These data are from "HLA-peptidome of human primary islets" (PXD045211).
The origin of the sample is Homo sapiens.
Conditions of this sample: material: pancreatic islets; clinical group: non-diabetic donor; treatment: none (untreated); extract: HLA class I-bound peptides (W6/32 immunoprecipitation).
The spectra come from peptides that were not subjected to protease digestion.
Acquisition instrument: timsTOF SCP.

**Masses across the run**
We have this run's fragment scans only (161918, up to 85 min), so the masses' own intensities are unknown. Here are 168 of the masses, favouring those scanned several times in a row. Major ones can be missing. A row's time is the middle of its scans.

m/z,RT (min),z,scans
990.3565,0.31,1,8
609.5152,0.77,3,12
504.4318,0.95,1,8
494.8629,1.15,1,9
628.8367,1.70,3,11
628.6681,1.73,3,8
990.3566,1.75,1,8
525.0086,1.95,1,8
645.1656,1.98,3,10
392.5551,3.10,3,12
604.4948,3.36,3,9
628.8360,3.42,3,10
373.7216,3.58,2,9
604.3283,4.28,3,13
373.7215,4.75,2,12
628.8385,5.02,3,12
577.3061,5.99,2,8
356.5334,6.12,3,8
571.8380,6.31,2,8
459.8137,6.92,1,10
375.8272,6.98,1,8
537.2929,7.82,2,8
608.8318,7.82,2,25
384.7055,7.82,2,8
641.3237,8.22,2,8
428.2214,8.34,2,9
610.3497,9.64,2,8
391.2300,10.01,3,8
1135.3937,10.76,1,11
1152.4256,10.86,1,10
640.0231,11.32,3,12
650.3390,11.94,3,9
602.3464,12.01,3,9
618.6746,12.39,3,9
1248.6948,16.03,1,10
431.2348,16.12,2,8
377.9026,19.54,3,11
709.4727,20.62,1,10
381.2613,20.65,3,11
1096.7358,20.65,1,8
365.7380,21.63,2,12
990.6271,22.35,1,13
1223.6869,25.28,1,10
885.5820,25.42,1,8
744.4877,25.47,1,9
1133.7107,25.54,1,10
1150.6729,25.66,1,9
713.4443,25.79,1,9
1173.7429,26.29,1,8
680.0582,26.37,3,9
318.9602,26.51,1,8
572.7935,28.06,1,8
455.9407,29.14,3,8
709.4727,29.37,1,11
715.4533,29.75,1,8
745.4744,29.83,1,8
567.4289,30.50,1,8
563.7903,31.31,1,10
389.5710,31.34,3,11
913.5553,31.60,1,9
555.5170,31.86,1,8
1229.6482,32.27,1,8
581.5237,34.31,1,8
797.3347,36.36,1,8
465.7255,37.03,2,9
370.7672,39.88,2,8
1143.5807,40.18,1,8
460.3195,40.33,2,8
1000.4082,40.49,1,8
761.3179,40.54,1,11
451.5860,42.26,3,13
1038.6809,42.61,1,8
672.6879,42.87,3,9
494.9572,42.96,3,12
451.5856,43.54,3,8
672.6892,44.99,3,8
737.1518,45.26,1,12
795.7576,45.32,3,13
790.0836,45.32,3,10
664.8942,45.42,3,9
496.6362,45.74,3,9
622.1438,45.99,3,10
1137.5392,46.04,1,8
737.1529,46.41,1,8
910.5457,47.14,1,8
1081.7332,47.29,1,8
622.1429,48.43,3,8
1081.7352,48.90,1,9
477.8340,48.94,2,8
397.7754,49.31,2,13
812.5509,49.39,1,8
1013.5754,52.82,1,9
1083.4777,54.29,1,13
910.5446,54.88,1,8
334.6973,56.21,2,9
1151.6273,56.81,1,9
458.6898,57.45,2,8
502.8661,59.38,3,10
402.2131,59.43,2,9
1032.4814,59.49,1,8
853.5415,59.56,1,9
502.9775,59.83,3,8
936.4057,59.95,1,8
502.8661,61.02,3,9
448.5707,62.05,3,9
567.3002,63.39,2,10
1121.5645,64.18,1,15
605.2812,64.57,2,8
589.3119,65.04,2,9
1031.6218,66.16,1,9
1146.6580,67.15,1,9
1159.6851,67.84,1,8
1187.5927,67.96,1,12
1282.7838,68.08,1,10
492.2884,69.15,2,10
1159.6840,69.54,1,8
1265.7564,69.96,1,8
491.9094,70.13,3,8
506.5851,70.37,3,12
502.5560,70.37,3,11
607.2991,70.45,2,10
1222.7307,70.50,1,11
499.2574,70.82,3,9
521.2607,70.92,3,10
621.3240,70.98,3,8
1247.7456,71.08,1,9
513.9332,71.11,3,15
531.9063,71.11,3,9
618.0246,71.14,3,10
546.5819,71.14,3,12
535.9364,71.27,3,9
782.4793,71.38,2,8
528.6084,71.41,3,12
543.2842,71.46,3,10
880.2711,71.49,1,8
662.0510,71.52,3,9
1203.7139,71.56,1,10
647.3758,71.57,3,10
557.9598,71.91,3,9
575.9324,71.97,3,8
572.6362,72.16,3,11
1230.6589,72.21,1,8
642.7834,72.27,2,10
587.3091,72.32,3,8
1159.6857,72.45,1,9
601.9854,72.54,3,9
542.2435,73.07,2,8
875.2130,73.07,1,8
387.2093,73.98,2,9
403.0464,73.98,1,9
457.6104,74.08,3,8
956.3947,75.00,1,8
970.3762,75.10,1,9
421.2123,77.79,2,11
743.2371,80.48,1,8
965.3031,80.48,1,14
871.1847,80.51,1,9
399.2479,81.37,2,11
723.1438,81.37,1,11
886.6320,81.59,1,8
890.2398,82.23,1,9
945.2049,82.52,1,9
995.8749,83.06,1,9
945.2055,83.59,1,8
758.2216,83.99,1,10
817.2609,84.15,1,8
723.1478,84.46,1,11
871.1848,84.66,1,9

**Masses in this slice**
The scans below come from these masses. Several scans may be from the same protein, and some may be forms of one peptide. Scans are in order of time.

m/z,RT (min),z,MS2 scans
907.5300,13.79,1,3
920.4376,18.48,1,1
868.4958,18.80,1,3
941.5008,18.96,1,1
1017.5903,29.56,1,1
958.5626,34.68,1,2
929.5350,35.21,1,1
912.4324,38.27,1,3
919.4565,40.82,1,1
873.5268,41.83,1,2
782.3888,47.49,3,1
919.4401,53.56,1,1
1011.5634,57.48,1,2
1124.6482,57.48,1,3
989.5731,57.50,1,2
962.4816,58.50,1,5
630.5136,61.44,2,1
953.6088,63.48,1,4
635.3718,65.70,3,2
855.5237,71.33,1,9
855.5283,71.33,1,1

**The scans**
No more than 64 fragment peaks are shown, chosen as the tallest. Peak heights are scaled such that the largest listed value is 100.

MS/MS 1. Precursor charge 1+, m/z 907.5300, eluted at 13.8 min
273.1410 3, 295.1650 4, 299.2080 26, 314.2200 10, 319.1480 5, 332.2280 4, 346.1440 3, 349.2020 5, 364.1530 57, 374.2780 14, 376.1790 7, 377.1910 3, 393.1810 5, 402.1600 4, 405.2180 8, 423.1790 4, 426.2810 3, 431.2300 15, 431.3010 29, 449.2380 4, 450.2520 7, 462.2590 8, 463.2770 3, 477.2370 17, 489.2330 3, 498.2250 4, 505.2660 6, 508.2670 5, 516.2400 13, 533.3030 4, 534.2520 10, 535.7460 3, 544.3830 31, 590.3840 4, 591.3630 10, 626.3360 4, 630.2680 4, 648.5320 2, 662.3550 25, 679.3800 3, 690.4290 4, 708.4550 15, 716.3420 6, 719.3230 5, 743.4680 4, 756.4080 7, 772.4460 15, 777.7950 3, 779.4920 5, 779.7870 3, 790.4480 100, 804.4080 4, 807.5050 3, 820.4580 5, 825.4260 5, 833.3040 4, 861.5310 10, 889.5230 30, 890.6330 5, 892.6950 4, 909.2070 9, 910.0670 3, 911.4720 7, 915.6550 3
Peaks accounted for:
* 374.2780 = y3
* 431.3010 = y4
* 544.3830 = y5
* 364.1530 = b3
* 477.2370 = b4
* 534.2520 = b5
* 662.3550 = b6
* 790.4480 = b7
* 690.4290 = y6-NH3
* 516.2400 = b5-H2O
* 772.4460 = b7-H2O
* 449.2380 = a4
* 889.5230 = precursor-H2O
* 299.2080 = int(LGK)
* 314.2200 = int(GKK)
* 405.2180 = int(AYLG)
Possible identities: {"EAYLGKKV": "99%"}

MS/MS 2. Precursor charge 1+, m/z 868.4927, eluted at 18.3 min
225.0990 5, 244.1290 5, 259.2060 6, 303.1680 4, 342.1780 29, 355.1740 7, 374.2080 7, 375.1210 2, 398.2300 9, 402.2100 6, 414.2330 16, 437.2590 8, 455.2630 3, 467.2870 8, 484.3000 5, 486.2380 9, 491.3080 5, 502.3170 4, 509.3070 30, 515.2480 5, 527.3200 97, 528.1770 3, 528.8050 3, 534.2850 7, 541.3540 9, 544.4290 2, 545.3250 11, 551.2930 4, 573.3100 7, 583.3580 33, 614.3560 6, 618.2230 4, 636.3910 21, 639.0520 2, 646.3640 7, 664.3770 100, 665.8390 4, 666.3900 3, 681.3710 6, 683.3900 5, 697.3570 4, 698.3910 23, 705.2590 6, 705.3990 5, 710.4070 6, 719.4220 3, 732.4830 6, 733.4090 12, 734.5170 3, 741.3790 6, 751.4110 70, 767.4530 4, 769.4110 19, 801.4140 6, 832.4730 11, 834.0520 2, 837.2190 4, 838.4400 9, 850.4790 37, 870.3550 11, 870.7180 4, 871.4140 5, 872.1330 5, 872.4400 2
Peaks accounted for:
* 342.1780 = y3
* 455.2630 = y4
* 583.3580 = y5
* 698.3910 = y6
* 414.2330 = b4
* 527.3200 = b5
* 664.3770 = b6
* 751.4110 = b7
* 509.3070 = b5-H2O
* 646.3640 = b6-H2O
* 636.3910 = a6
* 850.4790 = precursor-H2O
* 225.0990 = int(HS)
* 244.1290 = int(DK)
Possible identities: {"VADKIHSV": "99%"}

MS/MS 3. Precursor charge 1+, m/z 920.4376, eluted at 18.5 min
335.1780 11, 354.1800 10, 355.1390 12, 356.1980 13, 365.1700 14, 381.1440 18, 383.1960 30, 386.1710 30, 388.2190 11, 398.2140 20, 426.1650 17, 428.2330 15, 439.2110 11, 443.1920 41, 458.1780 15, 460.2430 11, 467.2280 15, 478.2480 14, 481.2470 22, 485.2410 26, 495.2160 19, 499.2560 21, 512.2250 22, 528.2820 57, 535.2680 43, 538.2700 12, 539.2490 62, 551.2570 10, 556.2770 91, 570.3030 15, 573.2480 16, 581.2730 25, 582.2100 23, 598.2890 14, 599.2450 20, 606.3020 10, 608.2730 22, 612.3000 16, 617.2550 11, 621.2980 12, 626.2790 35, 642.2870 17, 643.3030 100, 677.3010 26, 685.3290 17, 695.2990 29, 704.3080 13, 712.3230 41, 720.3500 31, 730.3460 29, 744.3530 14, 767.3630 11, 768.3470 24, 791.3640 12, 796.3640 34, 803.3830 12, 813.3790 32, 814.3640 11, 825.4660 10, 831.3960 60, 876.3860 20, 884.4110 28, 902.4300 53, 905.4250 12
Peaks accounted for:
* 365.1700 = y4
* 478.2480 = y5
* 535.2680 = y6
* 606.3020 = y7
* 720.3500 = y8
* 386.1710 = b4
* 443.1920 = b5
* 556.2770 = b6
* 643.3030 = b7
* 730.3460 = b8
* 831.3960 = b9
* 460.2430 = y5-H2O
* 426.1650 = b5-NH3
* 538.2700 = b6-H2O
* 539.2490 = b6-NH3
* 626.2790 = b7-NH3
* 712.3230 = b8-H2O
* 813.3790 = b9-H2O
* 814.3640 = b9-NH3
* 528.2820 = a6
* 902.4300 = precursor-H2O
* 356.1980 = int(NAGL)
Possible identities: {"AENAGLSSTA": "99%"}

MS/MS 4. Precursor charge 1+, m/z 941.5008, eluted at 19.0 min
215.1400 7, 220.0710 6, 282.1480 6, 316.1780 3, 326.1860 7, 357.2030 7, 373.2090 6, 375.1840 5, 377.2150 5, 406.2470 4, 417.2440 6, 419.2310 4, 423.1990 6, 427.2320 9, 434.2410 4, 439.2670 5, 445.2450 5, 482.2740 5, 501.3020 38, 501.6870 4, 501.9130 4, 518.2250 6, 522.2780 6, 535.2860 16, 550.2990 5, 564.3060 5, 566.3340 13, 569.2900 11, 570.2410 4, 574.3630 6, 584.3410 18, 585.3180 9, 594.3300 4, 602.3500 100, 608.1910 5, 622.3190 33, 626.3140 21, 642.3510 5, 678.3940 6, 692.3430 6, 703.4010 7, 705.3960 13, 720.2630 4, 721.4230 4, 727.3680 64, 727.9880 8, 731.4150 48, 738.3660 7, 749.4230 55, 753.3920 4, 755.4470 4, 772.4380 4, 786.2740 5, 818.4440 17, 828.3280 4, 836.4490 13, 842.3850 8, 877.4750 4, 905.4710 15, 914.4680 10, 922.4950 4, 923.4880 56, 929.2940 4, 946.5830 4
Peaks accounted for:
* 569.2900 = y5
* 626.3140 = y6
* 727.3680 = y7
* 215.1400 = b2
* 316.1780 = b3
* 373.2090 = b4
* 501.3020 = b5
* 602.3500 = b6
* 749.4230 = b7
* 836.4490 = b8
* 584.3410 = b6-H2O
* 585.3180 = b6-NH3
* 731.4150 = b7-H2O
* 818.4440 = b8-H2O
* 574.3630 = a6
* 721.4230 = a7
* 923.4880 = precursor-H2O
* 377.2150 = int(KTF)
* 434.2410 = int(GKTF)
Possible identities: {"TITGKTFSS": "99%"}

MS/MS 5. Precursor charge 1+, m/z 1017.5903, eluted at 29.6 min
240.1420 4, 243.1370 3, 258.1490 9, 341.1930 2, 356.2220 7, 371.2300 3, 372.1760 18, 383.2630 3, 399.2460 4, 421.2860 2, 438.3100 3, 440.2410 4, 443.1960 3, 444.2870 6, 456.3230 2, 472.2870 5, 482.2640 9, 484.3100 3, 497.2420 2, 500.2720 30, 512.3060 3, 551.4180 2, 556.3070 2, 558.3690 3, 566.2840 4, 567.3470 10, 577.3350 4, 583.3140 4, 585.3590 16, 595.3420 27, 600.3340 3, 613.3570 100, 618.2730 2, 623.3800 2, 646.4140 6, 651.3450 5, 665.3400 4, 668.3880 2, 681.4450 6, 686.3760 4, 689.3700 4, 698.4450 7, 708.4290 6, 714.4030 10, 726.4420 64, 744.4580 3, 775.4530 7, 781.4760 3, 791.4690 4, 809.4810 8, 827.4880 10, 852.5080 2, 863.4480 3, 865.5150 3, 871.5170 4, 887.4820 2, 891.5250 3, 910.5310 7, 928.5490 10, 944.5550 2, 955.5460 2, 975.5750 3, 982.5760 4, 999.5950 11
Peaks accounted for:
* 646.4140 = y6
* 775.4530 = y7
* 243.1370 = b2
* 372.1760 = b3
* 500.2720 = b4
* 613.3570 = b5
* 726.4420 = b6
* 827.4880 = b7
* 928.5490 = b8
* 871.5170 = y8-NH3
* 482.2640 = b4-H2O
* 595.3420 = b5-H2O
* 708.4290 = b6-H2O
* 809.4810 = b7-H2O
* 910.5310 = b8-H2O
* 585.3590 = a5
* 698.4450 = a6
* 258.1490 = int(EK)
* 371.2300 = int(LEK)
* 456.3230 = int(KILT)
* 484.3100 = int(LEKI)
Possible identities: {"ELEKILTTA": "99%"}

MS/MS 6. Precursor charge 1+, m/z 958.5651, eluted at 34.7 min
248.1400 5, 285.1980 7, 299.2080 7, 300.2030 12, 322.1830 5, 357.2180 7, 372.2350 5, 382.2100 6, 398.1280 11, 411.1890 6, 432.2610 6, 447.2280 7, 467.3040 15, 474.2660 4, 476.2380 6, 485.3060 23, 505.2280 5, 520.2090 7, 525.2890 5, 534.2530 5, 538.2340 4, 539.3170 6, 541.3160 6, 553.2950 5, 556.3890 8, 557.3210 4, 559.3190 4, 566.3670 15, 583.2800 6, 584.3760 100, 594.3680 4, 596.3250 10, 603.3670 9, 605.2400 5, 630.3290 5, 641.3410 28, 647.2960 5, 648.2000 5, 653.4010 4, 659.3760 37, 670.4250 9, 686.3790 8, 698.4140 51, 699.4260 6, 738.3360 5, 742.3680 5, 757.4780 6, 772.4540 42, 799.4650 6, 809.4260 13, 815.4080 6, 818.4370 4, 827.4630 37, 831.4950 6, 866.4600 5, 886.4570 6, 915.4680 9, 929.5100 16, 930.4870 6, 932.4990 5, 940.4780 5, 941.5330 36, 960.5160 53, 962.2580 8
Peaks accounted for:
* 474.2660 = y4
* 659.3760 = y6
* 772.4540 = y7
* 300.2030 = b3
* 357.2180 = b4
* 485.3060 = b5
* 584.3760 = b6
* 698.4140 = b7
* 827.4630 = b8
* 641.3410 = y6-H2O
* 467.3040 = b5-H2O
* 566.3670 = b6-H2O
* 809.4260 = b8-H2O
* 556.3890 = a6
* 670.4250 = a7
* 799.4650 = a8
* 941.5330 = precursor-NH3
* 299.2080 = int(LGK)
* 699.4260 = b7 13C
Possible identities: {"SVLGKVNEI": "99%"}

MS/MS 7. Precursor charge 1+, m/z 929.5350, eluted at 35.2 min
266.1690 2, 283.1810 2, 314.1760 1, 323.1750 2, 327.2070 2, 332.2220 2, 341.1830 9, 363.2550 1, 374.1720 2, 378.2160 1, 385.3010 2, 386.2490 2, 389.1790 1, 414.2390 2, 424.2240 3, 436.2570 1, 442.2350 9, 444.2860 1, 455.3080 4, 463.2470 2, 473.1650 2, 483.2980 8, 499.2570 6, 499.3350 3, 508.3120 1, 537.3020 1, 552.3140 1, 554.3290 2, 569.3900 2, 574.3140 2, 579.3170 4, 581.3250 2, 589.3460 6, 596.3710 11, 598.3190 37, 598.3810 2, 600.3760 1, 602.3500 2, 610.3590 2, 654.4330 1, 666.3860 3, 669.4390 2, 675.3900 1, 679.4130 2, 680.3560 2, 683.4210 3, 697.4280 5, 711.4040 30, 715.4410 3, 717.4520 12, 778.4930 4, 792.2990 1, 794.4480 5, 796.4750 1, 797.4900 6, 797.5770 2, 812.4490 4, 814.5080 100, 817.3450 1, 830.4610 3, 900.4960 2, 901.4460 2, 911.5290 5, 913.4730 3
Peaks accounted for:
* 332.2220 = y3
* 589.3460 = y6
* 717.4520 = y7
* 814.5080 = y8
* 341.1830 = b3
* 442.2350 = b4
* 499.2570 = b5
* 598.3190 = b6
* 711.4040 = b7
* 812.4490 = b8
* 796.4750 = y8-H2O
* 797.4900 = y8-NH3
* 424.2240 = b4-H2O
* 794.4480 = b8-H2O
* 414.2390 = a4
* 911.5290 = precursor-H2O
* 327.2070 = int(PKT)
* 483.2980 = int(PKTGV)
* 596.3710 = int(PKTGVL)
Possible identities: {"DPKTGVLTV": "99%"}

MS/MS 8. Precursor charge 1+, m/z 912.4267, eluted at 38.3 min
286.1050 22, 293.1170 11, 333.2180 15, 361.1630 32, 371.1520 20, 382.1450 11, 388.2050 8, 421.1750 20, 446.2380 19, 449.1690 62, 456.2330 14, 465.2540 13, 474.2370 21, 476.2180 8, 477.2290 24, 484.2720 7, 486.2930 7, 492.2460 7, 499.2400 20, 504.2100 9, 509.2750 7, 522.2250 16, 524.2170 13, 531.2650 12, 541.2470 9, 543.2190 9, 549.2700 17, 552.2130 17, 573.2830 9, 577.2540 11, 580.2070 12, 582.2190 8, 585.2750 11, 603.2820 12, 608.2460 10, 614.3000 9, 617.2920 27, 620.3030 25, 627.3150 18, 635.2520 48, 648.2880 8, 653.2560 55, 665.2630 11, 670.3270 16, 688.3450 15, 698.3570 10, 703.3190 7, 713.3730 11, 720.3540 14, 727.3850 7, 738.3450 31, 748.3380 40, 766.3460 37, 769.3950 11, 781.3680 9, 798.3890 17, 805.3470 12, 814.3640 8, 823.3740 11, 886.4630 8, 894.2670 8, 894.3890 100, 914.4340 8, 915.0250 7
Peaks accounted for:
* 492.2460 = y5
* 549.2700 = y6
* 620.3030 = y7
* 293.1170 = b2
* 421.1750 = b4
* 552.2130 = b5
* 653.2560 = b6
* 766.3460 = b7
* 823.3740 = b8
* 474.2370 = y5-H2O
* 531.2650 = y6-H2O
* 635.2520 = b6-H2O
* 748.3380 = b7-H2O
* 805.3470 = b8-H2O
* 524.2170 = a5
* 738.3450 = a7
* 894.3890 = precursor-H2O
Possible identities: {"YEAGMTLGA": "99%"}

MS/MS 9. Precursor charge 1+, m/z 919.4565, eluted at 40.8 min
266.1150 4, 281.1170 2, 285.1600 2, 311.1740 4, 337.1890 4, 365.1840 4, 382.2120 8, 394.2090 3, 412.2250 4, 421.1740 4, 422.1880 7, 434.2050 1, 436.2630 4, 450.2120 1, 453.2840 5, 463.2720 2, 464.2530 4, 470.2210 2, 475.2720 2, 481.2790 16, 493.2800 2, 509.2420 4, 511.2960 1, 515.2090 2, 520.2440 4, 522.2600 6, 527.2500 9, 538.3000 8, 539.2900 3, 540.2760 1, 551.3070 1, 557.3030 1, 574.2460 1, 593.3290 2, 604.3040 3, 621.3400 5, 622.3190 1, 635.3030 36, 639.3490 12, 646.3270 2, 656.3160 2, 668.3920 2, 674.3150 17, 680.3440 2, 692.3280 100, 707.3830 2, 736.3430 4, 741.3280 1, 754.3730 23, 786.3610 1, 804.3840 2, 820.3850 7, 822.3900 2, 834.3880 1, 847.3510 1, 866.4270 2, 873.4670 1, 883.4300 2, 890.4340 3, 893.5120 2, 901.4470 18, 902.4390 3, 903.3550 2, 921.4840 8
Peaks accounted for:
* 281.1170 = y2
* 635.3030 = y6
* 692.3280 = y7
* 820.3850 = y8
* 285.1600 = b3
* 382.2120 = b4
* 481.2790 = b5
* 538.3000 = b6
* 639.3490 = b7
* 754.3730 = b8
* 421.1740 = y4-H2O
* 520.2440 = y5-H2O
* 674.3150 = y7-H2O
* 365.1840 = b4-NH3
* 463.2720 = b5-H2O
* 464.2530 = b5-NH3
* 621.3400 = b7-H2O
* 622.3190 = b7-NH3
* 453.2840 = a5
* 901.4470 = precursor-H2O
* 902.4390 = precursor-NH3
* 311.1740 = int(GPVG)
* 470.2210 = int(PVGTD)
Possible identities: {"VQGPVGTDF": "99%"}

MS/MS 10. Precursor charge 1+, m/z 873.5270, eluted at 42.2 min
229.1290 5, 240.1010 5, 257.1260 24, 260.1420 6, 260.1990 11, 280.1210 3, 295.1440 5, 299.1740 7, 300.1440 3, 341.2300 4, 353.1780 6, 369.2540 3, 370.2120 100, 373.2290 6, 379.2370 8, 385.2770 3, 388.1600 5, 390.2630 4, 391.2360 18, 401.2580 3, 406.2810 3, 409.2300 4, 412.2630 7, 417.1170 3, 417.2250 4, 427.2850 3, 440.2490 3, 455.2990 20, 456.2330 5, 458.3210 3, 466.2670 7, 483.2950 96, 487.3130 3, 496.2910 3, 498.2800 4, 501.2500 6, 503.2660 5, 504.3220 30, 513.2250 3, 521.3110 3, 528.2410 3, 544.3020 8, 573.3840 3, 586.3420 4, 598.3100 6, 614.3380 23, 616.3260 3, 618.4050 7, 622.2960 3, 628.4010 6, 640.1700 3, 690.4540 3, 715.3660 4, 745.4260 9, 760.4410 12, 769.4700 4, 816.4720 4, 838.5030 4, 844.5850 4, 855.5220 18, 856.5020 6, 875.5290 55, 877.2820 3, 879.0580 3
Peaks accounted for:
* 260.1990 = y2
* 391.2360 = y3
* 504.3220 = y4
* 257.1260 = b3
* 370.2120 = b4
* 483.2950 = b5
* 614.3380 = b6
* 373.2290 = y3-H2O
* 466.2670 = b5-NH3
* 229.1290 = a3
* 455.2990 = a5
* 586.3420 = a6
* 855.5220 = precursor-H2O
* 856.5020 = precursor-NH3
* 260.1420 = int(MK)
* 369.2540 = int(AAII)
Possible identities: {"NAAIIMKI": "99%"}

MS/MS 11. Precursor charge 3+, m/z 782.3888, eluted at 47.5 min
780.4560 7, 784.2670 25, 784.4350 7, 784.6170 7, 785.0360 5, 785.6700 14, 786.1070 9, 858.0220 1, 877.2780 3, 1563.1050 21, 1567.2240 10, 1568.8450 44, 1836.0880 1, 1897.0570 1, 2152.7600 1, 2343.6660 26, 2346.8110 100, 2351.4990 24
Peaks accounted for: no ion series assigned
Possible identities: no reliable match

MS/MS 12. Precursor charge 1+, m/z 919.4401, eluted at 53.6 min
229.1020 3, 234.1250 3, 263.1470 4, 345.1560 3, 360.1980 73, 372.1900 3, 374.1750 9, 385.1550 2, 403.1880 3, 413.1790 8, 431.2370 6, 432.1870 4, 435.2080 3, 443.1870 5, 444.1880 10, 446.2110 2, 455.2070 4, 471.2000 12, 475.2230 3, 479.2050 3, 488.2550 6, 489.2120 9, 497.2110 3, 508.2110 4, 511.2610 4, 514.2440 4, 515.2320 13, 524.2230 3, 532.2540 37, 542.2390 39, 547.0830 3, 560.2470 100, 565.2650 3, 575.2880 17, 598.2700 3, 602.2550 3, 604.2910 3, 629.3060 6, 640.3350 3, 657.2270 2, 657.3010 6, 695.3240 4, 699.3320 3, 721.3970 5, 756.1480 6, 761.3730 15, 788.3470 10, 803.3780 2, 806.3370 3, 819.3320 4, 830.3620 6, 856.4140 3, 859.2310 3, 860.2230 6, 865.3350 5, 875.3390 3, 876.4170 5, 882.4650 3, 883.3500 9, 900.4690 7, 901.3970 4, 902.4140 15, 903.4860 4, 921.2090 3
Peaks accounted for:
* 263.1470 = y2
* 360.1980 = y3
* 431.2370 = y4
* 488.2550 = y5
* 575.2880 = y6
* 761.3730 = y7
* 345.1560 = b3
* 432.1870 = b4
* 489.2120 = b5
* 560.2470 = b6
* 657.3010 = b7
* 788.3470 = b8
* 471.2000 = b5-H2O
* 542.2390 = b6-H2O
* 532.2540 = a6
* 629.3060 = a7
* 902.4140 = precursor-NH3
* 229.1020 = int(PM)
Possible identities: {"SAWSGAPMI": "99%"}

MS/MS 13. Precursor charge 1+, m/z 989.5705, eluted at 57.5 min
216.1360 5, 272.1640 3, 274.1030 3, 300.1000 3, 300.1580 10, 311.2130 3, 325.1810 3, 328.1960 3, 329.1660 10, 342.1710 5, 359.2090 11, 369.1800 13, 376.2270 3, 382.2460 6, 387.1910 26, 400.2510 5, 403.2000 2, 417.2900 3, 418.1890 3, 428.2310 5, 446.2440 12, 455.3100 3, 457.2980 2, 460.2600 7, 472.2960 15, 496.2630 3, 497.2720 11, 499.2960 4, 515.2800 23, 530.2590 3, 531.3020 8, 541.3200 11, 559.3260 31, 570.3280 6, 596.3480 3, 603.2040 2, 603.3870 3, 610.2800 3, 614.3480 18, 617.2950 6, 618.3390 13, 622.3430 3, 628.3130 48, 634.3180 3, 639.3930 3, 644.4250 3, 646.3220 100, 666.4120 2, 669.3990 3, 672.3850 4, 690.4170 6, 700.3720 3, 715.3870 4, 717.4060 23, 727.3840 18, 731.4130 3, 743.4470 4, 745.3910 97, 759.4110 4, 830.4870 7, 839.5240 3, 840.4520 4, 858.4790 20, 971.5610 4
Peaks accounted for:
* 603.3870 = y5
* 690.4170 = y6
* 300.1580 = b3
* 387.1910 = b4
* 515.2800 = b5
* 646.3220 = b6
* 745.3910 = b7
* 858.4790 = b8
* 369.1800 = b4-H2O
* 497.2720 = b5-H2O
* 628.3130 = b6-H2O
* 727.3840 = b7-H2O
* 840.4520 = b8-H2O
* 272.1640 = a3
* 717.4060 = a7
* 830.4870 = a8
* 971.5610 = precursor-H2O
* 216.1360 = int(SK)
* 359.2090 = int(KMV)
* 400.2510 = int(ALSK)
* 446.2440 = int(SKMV)
* 460.2600 = int(LSKM)
* 472.2960 = int(KMVI)
Possible identities: {"DALSKMVII": "99%"}

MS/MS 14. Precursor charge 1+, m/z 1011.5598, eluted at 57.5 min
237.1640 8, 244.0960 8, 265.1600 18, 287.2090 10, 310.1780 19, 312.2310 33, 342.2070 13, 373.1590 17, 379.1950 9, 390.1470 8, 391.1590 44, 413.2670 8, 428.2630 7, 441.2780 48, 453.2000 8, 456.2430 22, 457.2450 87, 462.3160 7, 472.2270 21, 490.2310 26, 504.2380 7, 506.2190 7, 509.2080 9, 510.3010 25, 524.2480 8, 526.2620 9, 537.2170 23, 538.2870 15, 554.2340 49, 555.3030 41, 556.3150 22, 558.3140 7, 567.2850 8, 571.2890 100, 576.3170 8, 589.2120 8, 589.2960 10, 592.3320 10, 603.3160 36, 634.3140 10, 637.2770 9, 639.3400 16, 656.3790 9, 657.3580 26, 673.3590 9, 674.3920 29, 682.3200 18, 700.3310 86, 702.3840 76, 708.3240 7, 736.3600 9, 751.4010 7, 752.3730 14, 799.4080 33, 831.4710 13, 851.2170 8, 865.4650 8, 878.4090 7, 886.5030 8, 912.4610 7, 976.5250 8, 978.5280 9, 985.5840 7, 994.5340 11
Peaks accounted for:
* 310.1780 = y2
* 457.2450 = y3
* 571.2890 = y4
* 700.3310 = y5
* 799.4080 = y6
* 912.4610 = y7
* 312.2310 = b3
* 441.2780 = b4
* 555.3030 = b5
* 702.3840 = b6
* 865.4650 = b7
* 682.3200 = y5-H2O
* 538.2870 = b5-NH3
* 674.3920 = a6
* 994.5340 = precursor-NH3
* 244.0960 = int(EN)
* 342.2070 = int(LVE)
* 391.1590 = int(ENF)
* 456.2430 = int(LVEN)
* 490.2310 = int(VENF)
* 554.2340 = int(ENFY)
* 556.3150 = b5 13C
Possible identities: {"VLVENFYK": "99%"}

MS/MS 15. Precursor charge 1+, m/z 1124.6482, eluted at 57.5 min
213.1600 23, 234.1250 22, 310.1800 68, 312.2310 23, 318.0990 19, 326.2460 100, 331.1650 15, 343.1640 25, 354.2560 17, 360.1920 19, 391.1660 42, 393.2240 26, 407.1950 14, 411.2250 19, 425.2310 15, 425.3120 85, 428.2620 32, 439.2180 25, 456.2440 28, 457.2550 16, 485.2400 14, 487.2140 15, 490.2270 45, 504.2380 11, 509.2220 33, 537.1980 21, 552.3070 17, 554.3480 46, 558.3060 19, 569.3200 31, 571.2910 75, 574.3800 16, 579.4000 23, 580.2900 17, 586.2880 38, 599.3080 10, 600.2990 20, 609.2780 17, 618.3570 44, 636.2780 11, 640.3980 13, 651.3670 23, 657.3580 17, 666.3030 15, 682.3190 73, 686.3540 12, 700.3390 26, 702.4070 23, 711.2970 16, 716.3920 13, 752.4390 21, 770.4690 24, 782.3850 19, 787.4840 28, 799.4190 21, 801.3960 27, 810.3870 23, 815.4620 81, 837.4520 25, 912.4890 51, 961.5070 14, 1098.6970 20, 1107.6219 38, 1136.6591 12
Against scan 14, this peptide measures about 113.09 Da heavier. Shared peaks include scan 14's y2, y3, y4, y5 and y6. Moved by the same mass: scan 14's b3 to 425.3120 (b4 here), b6 to 815.4620 (b7 here).
Peaks accounted for:
* 310.1800 = y2
* 457.2550 = y3
* 571.2910 = y4
* 700.3390 = y5
* 799.4190 = y6
* 912.4890 = y7
* 213.1600 = b2
* 326.2460 = b3
* 425.3120 = b4
* 554.3480 = b5
* 815.4620 = b7
* 682.3190 = y5-H2O
* 782.3850 = y6-NH3
* 651.3670 = b6-NH3
* 961.5070 = b8-NH3
* 787.4840 = a7
* 1107.6219 = precursor-NH3
* 312.2310 = int(VLV)
* 343.1640 = int(VEN)
* 391.1660 = int(ENF)
* 456.2440 = int(LVEN)
* 490.2270 = int(VENF)
Possible identities: {"IVLVENFYK": "99%"}

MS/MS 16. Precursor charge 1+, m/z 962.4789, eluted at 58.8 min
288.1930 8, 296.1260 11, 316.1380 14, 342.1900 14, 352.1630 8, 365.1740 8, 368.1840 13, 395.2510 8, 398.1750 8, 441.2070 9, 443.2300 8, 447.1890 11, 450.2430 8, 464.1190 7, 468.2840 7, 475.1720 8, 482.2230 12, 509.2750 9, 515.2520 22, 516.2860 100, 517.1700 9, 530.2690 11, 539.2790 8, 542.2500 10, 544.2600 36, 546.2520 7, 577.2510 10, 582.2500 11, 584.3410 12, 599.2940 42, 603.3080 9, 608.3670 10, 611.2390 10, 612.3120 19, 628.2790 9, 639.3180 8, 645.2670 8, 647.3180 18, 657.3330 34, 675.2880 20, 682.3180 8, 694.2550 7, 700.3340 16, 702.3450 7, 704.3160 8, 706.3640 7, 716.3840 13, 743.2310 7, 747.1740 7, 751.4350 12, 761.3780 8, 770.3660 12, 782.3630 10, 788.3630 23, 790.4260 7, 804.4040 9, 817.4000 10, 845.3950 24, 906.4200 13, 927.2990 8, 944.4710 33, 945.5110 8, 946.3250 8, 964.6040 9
Peaks accounted for:
* 288.1930 = y3
* 516.2860 = y5
* 603.3080 = y6
* 447.1890 = b4
* 544.2600 = b5
* 675.2880 = b6
* 788.3630 = b7
* 845.3950 = b8
* 700.3340 = y7-H2O
* 770.3660 = b7-H2O
* 817.4000 = a8
* 944.4710 = precursor-H2O
* 316.1380 = int(SPM)
* 342.1900 = int(PML)
Possible identities: {"MLDSPMLGV": "99%"}

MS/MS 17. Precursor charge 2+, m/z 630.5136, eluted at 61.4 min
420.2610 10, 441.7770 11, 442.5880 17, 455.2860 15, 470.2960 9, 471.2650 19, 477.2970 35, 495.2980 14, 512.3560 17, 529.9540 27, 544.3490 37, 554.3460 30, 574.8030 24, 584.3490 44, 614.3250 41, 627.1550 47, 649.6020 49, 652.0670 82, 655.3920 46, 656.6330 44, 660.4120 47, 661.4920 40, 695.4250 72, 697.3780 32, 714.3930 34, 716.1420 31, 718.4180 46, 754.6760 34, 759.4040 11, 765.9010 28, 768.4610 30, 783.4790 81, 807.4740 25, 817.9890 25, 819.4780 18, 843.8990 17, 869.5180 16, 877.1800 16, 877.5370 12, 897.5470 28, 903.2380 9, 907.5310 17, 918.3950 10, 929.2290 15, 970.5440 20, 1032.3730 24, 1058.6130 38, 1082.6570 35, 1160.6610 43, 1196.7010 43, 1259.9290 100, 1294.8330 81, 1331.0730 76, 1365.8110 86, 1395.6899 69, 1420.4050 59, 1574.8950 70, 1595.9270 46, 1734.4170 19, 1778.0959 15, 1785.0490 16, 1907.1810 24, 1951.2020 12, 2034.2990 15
Peaks accounted for: no ion series assigned
Possible identities: unassigned

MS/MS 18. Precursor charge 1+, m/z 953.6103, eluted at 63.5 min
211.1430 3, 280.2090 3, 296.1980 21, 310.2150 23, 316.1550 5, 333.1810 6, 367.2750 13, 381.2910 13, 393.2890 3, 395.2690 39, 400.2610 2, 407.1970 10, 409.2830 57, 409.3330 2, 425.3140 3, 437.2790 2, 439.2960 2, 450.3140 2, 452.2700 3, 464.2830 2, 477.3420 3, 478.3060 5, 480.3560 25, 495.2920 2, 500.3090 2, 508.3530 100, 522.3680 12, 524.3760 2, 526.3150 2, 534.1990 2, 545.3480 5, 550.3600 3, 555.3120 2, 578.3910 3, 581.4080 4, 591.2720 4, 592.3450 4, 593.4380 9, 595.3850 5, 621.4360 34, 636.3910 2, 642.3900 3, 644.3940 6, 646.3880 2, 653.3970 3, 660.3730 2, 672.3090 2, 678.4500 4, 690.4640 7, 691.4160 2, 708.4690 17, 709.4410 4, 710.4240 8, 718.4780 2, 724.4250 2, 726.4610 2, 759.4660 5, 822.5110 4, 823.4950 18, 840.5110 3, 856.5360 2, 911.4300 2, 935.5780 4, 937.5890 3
Peaks accounted for:
* 333.1810 = y3
* 644.3940 = y6
* 840.5110 = y8
* 211.1430 = b2
* 310.2150 = b3
* 409.2830 = b4
* 508.3530 = b5
* 621.4360 = b6
* 708.4690 = b7
* 822.5110 = b8
* 823.4950 = y8-NH3
* 690.4640 = b7-H2O
* 381.2910 = a4
* 480.3560 = a5
* 593.4380 = a6
* 296.1980 = int(PVV)
* 395.2690 = int(PVVV)
* 595.3850 = int(PVVVIS)
Possible identities: {"LPVVVISNI": "99%"}

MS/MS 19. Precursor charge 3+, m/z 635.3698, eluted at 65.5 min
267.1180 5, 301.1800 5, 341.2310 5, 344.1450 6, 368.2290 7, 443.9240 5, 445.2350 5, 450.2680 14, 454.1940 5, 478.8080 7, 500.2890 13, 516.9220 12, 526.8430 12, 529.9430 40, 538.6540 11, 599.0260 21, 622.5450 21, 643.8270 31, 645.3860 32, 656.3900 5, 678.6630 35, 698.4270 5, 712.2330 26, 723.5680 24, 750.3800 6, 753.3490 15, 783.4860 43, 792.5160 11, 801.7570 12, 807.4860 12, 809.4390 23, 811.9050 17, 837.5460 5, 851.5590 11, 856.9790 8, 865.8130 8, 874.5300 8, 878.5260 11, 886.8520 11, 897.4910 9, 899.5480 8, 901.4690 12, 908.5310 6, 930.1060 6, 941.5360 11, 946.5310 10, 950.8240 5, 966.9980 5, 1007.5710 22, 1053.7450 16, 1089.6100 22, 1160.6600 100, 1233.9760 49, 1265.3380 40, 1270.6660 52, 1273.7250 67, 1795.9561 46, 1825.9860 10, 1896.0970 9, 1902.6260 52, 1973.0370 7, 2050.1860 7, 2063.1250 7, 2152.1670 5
Peaks accounted for: no ion series assigned
Possible identities: unassigned

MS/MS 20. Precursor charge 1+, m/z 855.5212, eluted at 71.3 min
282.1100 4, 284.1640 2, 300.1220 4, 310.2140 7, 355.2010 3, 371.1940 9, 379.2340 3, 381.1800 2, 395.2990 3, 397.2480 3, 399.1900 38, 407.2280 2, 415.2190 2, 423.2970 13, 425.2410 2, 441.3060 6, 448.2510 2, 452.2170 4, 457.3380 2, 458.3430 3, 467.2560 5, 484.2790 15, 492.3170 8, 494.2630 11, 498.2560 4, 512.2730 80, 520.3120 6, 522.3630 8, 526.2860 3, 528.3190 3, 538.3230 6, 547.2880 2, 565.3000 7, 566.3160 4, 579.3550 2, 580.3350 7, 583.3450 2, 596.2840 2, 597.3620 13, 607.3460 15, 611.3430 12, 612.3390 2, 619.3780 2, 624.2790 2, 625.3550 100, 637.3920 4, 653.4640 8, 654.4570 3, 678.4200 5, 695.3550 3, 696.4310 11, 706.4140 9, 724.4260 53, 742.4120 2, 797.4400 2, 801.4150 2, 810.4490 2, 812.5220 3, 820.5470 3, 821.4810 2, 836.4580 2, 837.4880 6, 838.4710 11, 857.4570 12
Peaks accounted for:
* 457.3380 = y4
* 653.4640 = y6
* 300.1220 = b3
* 399.1900 = b4
* 512.2730 = b5
* 625.3550 = b6
* 724.4260 = b7
* 381.1800 = b4-H2O
* 494.2630 = b5-H2O
* 607.3460 = b6-H2O
* 706.4140 = b7-H2O
* 371.1940 = a4
* 484.2790 = a5
* 597.3620 = a6
* 696.4310 = a7
* 284.1640 = int(SPV)
* 310.2140 = int(PVL)
* 397.2480 = int(SPVL)
* 423.2970 = int(PVLL)
* 522.3630 = int(PVLLV)
* 654.4570 = y6 13C
Possible identities: {"DSPVLLVI": "99%"}

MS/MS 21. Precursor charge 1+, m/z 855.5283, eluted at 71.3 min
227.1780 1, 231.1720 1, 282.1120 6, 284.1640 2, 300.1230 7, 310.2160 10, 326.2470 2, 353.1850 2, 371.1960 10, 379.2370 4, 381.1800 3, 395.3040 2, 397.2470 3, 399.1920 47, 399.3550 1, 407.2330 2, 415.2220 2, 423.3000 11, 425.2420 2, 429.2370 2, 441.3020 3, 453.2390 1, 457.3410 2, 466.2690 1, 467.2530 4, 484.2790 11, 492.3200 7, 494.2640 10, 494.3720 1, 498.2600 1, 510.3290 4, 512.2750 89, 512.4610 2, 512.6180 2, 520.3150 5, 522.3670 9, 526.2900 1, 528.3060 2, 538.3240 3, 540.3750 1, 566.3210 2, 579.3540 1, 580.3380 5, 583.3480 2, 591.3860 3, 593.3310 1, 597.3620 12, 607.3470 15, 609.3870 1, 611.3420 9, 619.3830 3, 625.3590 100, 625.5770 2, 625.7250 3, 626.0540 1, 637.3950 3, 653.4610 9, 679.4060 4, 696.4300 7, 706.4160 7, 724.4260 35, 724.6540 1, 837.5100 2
Same precursor as scan 20 and at about the same time. Shared peaks include scan 20's b3, b4, b5, b6, b7, y4 and y6.
Peaks accounted for:
* 231.1720 = y2
* 457.3410 = y4
* 653.4610 = y6
* 300.1230 = b3
* 399.1920 = b4
* 512.2750 = b5
* 625.3590 = b6
* 724.4260 = b7
* 326.2470 = y3-H2O
* 381.1800 = b4-H2O
* 494.2640 = b5-H2O
* 607.3470 = b6-H2O
* 706.4160 = b7-H2O
* 371.1960 = a4
* 484.2790 = a5
* 597.3620 = a6
* 696.4300 = a7
* 837.5100 = precursor-H2O
* 227.1780 = int(LL)
* 284.1640 = int(SPV)
* 310.2160 = int(PVL)
* 397.2470 = int(SPVL)
* 423.3000 = int(PVLL)
* 522.3670 = int(PVLLV)
Possible identities: {"DSPVLLVI": "99%"}

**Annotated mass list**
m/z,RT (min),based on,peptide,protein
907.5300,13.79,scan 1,EAYLGKKV,HSPA5
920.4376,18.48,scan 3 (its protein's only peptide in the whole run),AENAGLSSTA,JUNB (rests on one peptide)
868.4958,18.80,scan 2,VADKIHSV,DUSP14
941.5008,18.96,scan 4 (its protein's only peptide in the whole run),TITGKTFSS,ARPC2 (rests on one peptide)
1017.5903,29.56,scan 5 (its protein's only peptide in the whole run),ELEKILTTA,UGP2 (rests on one peptide)
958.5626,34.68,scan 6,SVLGKVNEI,DCTN2
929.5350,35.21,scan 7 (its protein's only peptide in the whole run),DPKTGVLTV,P4HA2 (rests on one peptide)
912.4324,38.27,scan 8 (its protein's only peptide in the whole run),YEAGMTLGA,AR (rests on one peptide)
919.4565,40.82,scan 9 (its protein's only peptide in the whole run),VQGPVGTDF,ZNF207 (rests on one peptide)
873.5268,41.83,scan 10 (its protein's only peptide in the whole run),NAAIIMKI,GMFB (rests on one peptide)
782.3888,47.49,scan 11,unlabelled,-
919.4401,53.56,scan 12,SAWSGAPMI,NOM1
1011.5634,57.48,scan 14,VLVENFYK,S100A16
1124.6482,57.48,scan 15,IVLVENFYK,S100A16
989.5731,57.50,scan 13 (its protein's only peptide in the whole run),DALSKMVII,SRRD (rests on one peptide)
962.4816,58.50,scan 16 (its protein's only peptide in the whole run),MLDSPMLGV,TSC1 (rests on one peptide)
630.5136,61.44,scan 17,unlabelled,-
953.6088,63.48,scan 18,LPVVVISNI,STAT3
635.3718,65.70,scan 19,unlabelled,-
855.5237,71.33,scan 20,DSPVLLVI,NCOA7
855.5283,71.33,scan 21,DSPVLLVI,NCOA7

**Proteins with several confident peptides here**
- Scans 14 and 15: 2 peptides of Protein S100-A16 (S100A16, Q96FQ6). These scans cover residues 13-21 of its 103 residues.